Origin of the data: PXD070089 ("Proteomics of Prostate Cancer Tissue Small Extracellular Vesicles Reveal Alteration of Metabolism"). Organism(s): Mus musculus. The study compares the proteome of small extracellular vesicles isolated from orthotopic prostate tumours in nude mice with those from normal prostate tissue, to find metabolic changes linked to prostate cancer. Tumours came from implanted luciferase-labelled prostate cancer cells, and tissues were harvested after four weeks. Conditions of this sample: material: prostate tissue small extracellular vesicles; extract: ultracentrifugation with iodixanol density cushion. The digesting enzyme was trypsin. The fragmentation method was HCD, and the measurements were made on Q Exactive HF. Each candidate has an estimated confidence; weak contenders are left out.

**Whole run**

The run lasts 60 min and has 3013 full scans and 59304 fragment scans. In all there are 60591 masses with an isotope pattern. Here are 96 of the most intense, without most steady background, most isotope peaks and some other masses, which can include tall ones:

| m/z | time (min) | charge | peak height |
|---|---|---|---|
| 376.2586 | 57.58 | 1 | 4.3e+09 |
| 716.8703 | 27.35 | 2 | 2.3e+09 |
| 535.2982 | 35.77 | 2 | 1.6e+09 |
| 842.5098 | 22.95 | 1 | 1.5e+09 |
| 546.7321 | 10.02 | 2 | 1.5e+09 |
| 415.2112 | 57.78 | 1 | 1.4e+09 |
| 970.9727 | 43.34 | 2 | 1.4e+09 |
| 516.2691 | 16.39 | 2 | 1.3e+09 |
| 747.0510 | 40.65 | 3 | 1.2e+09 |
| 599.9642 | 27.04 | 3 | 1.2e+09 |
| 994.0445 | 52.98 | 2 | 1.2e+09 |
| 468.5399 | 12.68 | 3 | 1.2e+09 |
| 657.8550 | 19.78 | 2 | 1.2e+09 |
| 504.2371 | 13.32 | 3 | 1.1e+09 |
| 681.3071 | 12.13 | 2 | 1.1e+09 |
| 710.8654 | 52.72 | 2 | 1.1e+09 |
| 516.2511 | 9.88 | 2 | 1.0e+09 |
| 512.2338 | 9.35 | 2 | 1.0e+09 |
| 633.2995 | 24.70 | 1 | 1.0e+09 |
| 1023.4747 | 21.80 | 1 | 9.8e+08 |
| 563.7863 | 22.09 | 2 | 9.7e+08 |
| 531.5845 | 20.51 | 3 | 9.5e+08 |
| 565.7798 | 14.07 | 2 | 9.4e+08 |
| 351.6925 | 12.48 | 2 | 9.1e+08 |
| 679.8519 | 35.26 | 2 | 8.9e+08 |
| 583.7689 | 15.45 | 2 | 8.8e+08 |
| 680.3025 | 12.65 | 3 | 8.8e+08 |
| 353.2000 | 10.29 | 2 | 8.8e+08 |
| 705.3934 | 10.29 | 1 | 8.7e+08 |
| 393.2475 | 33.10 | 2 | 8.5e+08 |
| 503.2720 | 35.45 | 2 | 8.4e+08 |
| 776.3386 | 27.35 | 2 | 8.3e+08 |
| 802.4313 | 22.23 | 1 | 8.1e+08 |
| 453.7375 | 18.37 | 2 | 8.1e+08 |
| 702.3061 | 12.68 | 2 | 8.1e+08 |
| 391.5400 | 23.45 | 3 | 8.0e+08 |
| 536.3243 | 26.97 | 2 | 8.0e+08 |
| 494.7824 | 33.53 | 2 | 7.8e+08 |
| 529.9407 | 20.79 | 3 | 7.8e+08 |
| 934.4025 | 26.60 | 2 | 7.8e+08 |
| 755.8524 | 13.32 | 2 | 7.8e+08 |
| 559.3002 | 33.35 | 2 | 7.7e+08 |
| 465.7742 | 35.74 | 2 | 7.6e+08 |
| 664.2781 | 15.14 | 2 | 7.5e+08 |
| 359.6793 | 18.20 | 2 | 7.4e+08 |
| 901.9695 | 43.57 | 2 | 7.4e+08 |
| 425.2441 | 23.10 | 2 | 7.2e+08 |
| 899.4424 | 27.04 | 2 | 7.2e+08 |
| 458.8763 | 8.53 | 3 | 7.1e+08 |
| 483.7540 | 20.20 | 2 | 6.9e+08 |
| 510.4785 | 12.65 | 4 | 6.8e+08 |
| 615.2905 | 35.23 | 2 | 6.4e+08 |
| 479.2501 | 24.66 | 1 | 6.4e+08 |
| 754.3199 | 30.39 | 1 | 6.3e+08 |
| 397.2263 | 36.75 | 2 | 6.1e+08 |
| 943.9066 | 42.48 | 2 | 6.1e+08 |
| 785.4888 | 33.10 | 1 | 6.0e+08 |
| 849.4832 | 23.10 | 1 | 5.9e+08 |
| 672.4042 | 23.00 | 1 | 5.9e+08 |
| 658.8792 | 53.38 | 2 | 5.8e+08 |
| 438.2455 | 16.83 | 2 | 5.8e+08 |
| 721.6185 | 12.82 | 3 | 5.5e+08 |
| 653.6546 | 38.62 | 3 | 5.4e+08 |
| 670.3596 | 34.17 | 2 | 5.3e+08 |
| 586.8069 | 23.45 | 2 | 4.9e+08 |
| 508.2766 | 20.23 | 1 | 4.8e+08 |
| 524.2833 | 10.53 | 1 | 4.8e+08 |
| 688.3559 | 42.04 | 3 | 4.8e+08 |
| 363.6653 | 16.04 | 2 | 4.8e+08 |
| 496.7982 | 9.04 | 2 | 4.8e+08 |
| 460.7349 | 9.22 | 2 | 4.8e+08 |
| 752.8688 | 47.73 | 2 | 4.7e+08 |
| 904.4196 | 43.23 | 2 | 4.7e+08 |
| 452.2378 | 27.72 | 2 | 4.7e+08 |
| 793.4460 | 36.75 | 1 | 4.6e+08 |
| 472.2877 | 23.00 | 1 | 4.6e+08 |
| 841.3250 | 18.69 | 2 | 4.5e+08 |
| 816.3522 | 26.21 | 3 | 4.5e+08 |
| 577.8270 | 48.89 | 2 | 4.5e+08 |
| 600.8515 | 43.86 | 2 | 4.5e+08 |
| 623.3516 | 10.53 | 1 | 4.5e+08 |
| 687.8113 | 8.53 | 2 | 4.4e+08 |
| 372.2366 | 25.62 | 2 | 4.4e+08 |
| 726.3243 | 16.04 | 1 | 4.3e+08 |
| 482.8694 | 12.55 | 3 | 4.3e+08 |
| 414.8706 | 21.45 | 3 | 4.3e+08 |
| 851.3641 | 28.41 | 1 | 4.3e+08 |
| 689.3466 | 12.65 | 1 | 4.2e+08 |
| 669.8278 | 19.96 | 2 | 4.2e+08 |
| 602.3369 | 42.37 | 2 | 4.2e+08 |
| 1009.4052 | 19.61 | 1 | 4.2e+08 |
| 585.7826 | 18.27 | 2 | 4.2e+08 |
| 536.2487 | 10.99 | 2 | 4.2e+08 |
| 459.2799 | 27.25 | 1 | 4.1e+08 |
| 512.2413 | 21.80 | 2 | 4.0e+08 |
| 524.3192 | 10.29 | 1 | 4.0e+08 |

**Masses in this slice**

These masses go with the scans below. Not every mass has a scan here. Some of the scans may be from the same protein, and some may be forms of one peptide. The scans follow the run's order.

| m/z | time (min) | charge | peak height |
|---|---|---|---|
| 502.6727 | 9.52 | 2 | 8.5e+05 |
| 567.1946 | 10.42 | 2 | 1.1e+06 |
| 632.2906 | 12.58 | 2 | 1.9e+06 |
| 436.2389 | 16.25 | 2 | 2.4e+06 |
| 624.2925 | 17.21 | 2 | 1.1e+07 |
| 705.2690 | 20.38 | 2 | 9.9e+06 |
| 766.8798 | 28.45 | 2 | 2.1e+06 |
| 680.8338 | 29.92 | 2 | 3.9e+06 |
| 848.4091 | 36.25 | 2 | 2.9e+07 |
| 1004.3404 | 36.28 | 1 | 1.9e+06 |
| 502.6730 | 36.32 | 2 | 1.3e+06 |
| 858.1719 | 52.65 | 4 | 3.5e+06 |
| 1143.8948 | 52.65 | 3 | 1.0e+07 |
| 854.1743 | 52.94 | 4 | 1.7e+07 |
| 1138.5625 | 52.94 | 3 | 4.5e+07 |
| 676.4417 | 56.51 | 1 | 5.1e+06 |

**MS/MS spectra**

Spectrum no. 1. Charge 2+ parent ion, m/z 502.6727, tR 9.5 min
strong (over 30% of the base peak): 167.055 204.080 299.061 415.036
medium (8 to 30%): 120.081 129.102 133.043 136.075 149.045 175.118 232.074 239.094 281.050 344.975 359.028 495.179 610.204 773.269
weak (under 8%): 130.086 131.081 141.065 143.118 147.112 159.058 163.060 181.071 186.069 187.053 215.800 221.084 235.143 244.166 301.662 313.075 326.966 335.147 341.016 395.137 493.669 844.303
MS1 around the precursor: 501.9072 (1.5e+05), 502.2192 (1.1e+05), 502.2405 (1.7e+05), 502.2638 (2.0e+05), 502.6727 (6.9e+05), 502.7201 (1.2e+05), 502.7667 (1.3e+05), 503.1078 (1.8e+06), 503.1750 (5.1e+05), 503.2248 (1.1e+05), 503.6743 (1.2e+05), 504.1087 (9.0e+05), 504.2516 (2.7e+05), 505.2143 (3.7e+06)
Interpretation: C(+57.02)AYDC(+57.02)C(+57.02)R
How sure: 0.99
Also possible: n/a
Explained peaks: 133.043 a1, 136.075 immonium Y, 175.118 y1, 204.080 a2, 232.074 b2, 335.147 y2, 395.137 b3, 493.669 parent-18^2+, 495.179 y3, 610.204 y4, 773.269 y5, 844.303 y6

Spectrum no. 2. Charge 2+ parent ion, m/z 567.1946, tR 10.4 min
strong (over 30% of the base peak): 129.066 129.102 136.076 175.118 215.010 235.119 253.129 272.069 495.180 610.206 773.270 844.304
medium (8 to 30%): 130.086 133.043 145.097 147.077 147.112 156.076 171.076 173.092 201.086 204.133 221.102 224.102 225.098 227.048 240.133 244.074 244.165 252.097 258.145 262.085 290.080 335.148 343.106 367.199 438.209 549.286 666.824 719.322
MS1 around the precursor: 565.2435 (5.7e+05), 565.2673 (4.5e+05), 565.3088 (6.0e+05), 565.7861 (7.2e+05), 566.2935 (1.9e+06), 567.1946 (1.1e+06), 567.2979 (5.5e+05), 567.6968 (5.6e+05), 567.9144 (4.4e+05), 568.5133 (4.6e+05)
Relative to scan 1, the neutral mass is about 129.04 Da heavier. Recurring here: scan 1's y1, y2, y3, y4, y5 and y6.
Interpretation: EC(+57.02)AYDC(+57.02)C(+57.02)R
How sure: 0.99
Also possible: n/a
Explained peaks: 133.043 immonium C(cam), 136.076 immonium Y, 175.118 y1, 262.085 a2, 272.069 b2-18, 290.080 b2, 335.148 y2, 343.106 b3-18, 495.180 y3, 610.206 y4, 773.270 y5, 844.304 y6

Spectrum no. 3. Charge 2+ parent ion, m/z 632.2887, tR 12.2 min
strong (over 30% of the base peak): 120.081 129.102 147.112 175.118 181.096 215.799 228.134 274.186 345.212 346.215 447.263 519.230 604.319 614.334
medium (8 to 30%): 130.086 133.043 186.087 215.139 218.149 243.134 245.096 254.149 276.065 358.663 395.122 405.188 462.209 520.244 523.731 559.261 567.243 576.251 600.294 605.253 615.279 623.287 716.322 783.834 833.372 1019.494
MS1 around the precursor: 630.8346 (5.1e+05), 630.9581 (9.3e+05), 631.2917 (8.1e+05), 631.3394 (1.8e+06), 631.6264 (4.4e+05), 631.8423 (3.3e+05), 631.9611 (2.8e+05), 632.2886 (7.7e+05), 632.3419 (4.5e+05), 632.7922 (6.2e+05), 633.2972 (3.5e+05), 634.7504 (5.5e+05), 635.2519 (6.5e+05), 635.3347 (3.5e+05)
Interpretation: no reliable match

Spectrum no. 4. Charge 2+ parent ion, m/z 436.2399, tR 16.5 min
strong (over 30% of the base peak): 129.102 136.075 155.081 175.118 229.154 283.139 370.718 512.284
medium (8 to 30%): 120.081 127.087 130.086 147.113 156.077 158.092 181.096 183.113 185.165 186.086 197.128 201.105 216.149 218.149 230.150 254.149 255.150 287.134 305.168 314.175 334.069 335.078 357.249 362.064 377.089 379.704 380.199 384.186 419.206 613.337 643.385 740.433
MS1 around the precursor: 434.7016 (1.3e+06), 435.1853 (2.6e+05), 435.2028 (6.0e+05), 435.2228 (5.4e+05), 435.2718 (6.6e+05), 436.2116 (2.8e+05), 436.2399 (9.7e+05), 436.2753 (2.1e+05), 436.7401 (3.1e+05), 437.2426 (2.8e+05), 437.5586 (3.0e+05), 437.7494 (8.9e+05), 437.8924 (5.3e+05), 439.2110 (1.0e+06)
Interpretation: MPGQTKPL
How sure: 0.95
Also possible: n/a
Explained peaks: 201.105 a2, 229.154 y2, 283.139 int(PGQ), 287.134 int(GQT), 357.249 y3, 370.718 y7^2+, 384.186 int(PGQT), 512.284 int(PGQTK), 643.385 y6, 740.433 y7

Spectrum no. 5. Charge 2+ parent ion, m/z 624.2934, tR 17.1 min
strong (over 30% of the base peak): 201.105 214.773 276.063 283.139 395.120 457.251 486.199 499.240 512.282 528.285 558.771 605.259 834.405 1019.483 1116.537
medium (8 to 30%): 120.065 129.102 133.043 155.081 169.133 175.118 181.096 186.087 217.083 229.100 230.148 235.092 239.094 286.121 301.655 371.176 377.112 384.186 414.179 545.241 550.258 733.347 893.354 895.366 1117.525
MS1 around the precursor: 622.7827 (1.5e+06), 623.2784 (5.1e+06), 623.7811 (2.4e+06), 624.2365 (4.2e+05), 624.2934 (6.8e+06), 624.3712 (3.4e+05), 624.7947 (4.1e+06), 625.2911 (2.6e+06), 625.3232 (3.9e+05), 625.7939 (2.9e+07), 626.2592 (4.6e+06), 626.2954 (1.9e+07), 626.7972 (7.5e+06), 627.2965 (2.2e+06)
Against scan 4, the neutral mass is about 376.11 Da heavier. Shifted by that mass, divided by the ion's charge: that scan's y2 to 605.259 (y5 here), y3 to 733.347 (y6 here), y6 to 1019.483 (y9 here), y7 to 1116.537 (y10 here), y7^2+ to 558.771 (y10^2+ here).
Interpretation: MPGQTKPLC(+57.02)DT
How sure: 0.99
Also possible: n/a
Explained peaks: 120.065 y1, 133.043 immonium C(cam), 155.081 int(PG), 186.087 int(GQ), 201.105 a2, 217.083 y2-18, 229.100 b2, 230.148 int(TK), 235.092 y2, 276.063 int(C(+57.02)D), 283.139 int(PGQ), 286.121 b3, 371.176 int(PLC(+57.02)), 377.112 y3-18, 384.186 int(PGQT), 395.120 y3, 414.179 b4, 486.199 int(PLC(+57.02)D), 512.282 int(PGQTK), 550.258 y10-17^2+, 558.771 y10^2+, 605.259 y5, 733.347 y6, 834.405 y7, 1019.483 y9, 1116.537 y10

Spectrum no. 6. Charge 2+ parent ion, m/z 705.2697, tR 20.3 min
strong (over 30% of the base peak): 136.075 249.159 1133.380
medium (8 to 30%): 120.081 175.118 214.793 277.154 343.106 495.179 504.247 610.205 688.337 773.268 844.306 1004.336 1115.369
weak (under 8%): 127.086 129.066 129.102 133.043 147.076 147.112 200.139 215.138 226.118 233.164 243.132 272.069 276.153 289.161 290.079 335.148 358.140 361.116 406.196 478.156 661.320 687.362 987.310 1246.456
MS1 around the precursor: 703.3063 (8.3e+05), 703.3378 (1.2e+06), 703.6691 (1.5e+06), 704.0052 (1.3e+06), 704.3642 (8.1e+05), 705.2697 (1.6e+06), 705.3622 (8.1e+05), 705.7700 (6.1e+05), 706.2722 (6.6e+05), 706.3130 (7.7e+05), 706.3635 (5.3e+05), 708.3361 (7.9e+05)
Against scan 2, this peptide measures about 276.15 Da heavier. Recurring here: that scan's y1, y2, y3, y4, y5 and y6.
Interpretation: YIEC(+57.02)AYDC(+57.02)C(+57.02)R
How sure: 0.99
Also possible: n/a
Explained peaks: 133.043 immonium C(cam), 136.075 immonium Y, 175.118 y1, 215.138 int(IE-28), 243.132 int(IE), 249.159 a2, 272.069 int(EC(+57.02)-18), 277.154 b2, 290.079 int(EC(+57.02)), 335.148 y2, 343.106 int(EC(+57.02)A-18), 361.116 int(EC(+57.02)A), 406.196 b3, 478.156 y3-17, 495.179 y3, 610.205 y4, 773.268 y5, 844.306 y6, 987.310 y7-17, 1004.336 y7, 1115.369 y8-18, 1133.380 y8, 1246.456 y9

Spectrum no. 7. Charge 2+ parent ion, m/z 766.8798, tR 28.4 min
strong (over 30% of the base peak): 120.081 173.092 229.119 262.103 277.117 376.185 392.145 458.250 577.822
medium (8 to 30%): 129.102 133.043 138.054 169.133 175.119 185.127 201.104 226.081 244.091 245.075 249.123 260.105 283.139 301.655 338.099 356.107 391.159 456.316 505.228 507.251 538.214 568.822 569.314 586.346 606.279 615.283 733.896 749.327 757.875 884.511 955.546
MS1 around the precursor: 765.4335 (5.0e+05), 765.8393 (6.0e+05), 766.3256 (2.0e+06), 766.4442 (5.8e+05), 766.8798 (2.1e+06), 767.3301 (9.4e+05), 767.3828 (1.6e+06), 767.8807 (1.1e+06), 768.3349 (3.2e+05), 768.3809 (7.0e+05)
Interpretation: MPGQTKPLC(+57.02)DTLAT
How sure: 0.40
Also possible: n/a
Explained peaks: 133.043 immonium C(cam), 173.092 y2-18, 201.104 a2, 507.251 b9^2+, 606.279 b11-18^2+, 615.283 b11^2+, 757.875 parent-18^2+

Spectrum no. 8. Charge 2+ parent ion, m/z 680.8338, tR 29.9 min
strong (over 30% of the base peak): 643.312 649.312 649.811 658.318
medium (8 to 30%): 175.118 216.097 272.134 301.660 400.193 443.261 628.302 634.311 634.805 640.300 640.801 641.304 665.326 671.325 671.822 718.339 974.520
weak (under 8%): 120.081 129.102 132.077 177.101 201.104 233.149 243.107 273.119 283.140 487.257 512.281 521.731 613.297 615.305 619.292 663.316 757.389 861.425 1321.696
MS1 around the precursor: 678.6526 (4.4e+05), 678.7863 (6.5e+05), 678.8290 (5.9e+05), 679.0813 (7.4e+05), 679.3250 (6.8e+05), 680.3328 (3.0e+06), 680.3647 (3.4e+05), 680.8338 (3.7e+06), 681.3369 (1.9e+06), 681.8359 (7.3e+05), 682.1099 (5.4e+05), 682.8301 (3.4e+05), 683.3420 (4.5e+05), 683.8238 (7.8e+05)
Interpretation: MPGQTKPLC(+57.02)DTL
How sure: 0.35
Also possible: n/a
Explained peaks: 201.104 a2, 233.149 y2, 615.305 y11^2+, 643.312 b6, 671.822 parent-18^2+, 718.339 y6

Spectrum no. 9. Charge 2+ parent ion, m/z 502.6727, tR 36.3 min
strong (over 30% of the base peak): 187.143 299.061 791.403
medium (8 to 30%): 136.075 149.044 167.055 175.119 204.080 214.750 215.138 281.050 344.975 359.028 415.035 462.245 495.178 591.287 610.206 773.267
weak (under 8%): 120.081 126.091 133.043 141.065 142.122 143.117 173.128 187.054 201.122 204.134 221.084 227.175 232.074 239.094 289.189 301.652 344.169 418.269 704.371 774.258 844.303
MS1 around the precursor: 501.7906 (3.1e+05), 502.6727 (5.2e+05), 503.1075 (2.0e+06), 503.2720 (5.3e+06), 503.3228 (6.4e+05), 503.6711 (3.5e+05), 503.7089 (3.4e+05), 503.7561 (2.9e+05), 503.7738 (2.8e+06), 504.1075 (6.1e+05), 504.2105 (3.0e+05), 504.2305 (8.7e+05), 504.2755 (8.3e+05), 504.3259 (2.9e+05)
The same precursor as scan 1, but 27 min later. Shared peaks include that scan's b2, y1, y3, y4, y5 and y6.
Interpretation: C(+57.02)AYDC(+57.02)C(+57.02)R
How sure: 0.90
Also possible: n/a
Explained peaks: 133.043 a1, 136.075 immonium Y, 175.119 y1, 204.080 a2, 232.074 b2, 495.178 y3, 610.206 y4, 773.267 y5, 844.303 y6

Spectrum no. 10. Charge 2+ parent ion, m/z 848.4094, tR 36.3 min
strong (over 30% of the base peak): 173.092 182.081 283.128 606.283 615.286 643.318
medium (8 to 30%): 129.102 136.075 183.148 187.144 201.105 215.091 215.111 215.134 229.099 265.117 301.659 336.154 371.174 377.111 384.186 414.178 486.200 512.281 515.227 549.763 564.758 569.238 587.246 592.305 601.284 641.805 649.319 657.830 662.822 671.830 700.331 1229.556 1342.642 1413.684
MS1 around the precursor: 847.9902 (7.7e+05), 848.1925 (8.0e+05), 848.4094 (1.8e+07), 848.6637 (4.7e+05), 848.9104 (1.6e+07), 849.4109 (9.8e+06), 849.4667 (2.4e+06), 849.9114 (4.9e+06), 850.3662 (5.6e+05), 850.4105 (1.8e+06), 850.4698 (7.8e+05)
Interpretation: MPGQTKPLC(+57.02)DTLATY
How sure: 0.99
Also possible: n/a
Explained peaks: 136.075 immonium Y, 173.092 int(AT), 182.081 y1, 201.105 a2, 229.099 b2, 265.117 y2-18, 283.128 y2, 336.154 y3-18, 371.174 int(PLC(+57.02)), 377.111 int(C(+57.02)DT), 384.186 int(PGQT), 414.178 b4, 486.200 int(PLC(+57.02)D), 512.281 int(PGQTK), 515.227 b5, 564.758 b10^2+, 587.246 int(PLC(+57.02)DT), 606.283 b11-18^2+, 615.286 b11^2+, 643.318 b6, 662.822 b12-18^2+, 671.830 b12^2+, 700.331 int(PLC(+57.02)DTL), 1229.556 b11, 1342.642 b12, 1413.684 b13

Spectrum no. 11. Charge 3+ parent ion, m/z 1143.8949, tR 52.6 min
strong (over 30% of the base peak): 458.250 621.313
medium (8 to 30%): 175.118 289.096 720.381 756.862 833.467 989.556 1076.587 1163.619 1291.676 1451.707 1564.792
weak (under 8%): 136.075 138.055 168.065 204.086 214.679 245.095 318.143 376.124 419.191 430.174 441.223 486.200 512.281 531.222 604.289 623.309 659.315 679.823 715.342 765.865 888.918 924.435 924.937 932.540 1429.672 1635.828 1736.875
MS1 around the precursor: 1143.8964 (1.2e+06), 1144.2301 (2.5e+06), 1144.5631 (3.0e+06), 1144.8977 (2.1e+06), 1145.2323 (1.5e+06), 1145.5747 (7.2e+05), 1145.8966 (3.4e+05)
Interpretation: M(+15.99)PGQTKPLC(+57.02)DTLATYTAIC(+57.02)QSSGVIVYPWR
How sure: 0.95
Also possible: n/a
Explained peaks: 136.075 immonium Y, 175.118 y1, 245.095 b2, 289.096 int(C(+57.02)Q), 430.174 b4, 441.223 y3-17, 458.250 y3, 486.200 int(PLC(+57.02)D), 512.281 int(PGQTK), 531.222 b5, 604.289 y4-17, 621.313 y4, 659.315 b6, 679.823 b12^2+, 715.342 b13^2+, 720.381 y5, 756.862 b14-18^2+, 765.865 b14^2+, 833.467 y6, 888.918 b16-18^2+, 924.435 b17-18^2+, 924.937 b17-18^2+ M+1, 932.540 y7, 989.556 y8, 1076.587 y9, 1163.619 y10, 1291.676 y11, 1429.672 b13, 1451.707 y12, 1564.792 y13, 1635.828 y14, 1736.875 y15

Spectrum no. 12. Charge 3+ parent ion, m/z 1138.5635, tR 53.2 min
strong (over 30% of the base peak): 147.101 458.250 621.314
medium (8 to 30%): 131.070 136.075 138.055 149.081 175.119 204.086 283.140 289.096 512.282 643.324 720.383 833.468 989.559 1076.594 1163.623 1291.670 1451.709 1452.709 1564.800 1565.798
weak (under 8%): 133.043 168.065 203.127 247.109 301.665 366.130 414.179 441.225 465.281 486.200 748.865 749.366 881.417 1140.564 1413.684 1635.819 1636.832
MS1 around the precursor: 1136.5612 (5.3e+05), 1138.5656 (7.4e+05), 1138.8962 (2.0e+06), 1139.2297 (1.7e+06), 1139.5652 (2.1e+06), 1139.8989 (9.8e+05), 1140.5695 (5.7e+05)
Relative to scan 11, this peptide measures about 15.99 Da lighter. Recurring here: scan 11's y6, y8, y9, y10, y11, y12, y13 and y14. Shifted by that mass: scan 11's b4 to 414.179, b6 to 643.324, b13 to 1413.684.
Interpretation: MPGQTKPLC(+57.02)DTLATYTAIC(+57.02)QSSGVIVYPWR
How sure: 0.99
Also possible: n/a
Explained peaks: 133.043 immonium C(cam), 136.075 immonium Y, 175.119 y1, 283.140 int(PGQ), 289.096 int(C(+57.02)Q), 414.179 b4, 441.225 y3-17, 458.250 y3, 486.200 int(PLC(+57.02)D), 512.282 int(PGQTK), 621.314 y4, 643.324 b6, 720.383 y5, 748.865 b14-18^2+, 749.366 b14-17^2+, 833.468 y6, 881.417 b16-17^2+, 989.559 y8, 1076.594 y9, 1163.623 y10, 1291.670 y11, 1413.684 b13, 1451.709 y12, 1452.709 y12 M+1, 1564.800 y13, 1565.798 y13 M+1, 1635.819 y14, 1636.832 y14 M+1

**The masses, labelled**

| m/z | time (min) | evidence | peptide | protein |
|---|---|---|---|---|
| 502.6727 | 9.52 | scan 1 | C(+57.02)AYDC(+57.02)C(+57.02)R | Fcgbpl1 |
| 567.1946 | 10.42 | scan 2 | EC(+57.02)AYDC(+57.02)C(+57.02)R | Fcgbpl1 |
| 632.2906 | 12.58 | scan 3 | unlabelled | - |
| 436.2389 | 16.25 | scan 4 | MPGQTKPL | Fcgbpl1 |
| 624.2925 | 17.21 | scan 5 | MPGQTKPLC(+57.02)DT | Fcgbpl1 |
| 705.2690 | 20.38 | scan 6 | YIEC(+57.02)AYDC(+57.02)C(+57.02)R | Fcgbpl1 |
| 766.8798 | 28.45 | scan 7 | MPGQTKPLC(+57.02)DTLAT (only a guess) | Fcgbpl1, if the peptide is right |
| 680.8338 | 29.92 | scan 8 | MPGQTKPLC(+57.02)DTL (only a guess) | Fcgbpl1, if the peptide is right |
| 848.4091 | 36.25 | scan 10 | MPGQTKPLC(+57.02)DTLATY | Fcgbpl1 |
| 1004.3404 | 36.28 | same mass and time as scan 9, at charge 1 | C(+57.02)AYDC(+57.02)C(+57.02)R | Fcgbpl1 |
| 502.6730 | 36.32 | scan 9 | C(+57.02)AYDC(+57.02)C(+57.02)R | Fcgbpl1 |
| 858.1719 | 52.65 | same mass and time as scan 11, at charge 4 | M(+15.99)PGQTKPLC(+57.02)DTLATYTAIC(+57.02)QSSGVIVYPWR | Fcgbpl1 |
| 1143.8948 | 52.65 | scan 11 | M(+15.99)PGQTKPLC(+57.02)DTLATYTAIC(+57.02)QSSGVIVYPWR | Fcgbpl1 |
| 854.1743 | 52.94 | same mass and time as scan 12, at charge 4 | MPGQTKPLC(+57.02)DTLATYTAIC(+57.02)QSSGVIVYPWR | Fcgbpl1 |
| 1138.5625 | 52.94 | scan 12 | MPGQTKPLC(+57.02)DTLATYTAIC(+57.02)QSSGVIVYPWR | Fcgbpl1 |
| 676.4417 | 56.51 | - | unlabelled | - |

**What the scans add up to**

- Scans 1, 2, 4, 5, 6, 9, 10, 11 and 12: 7 peptides of Mucin-2 (Fcgbpl1, E9PVG8). These scans cover residues 670-709 of its 2581 residues. Scans 7 and 8 may belong here too.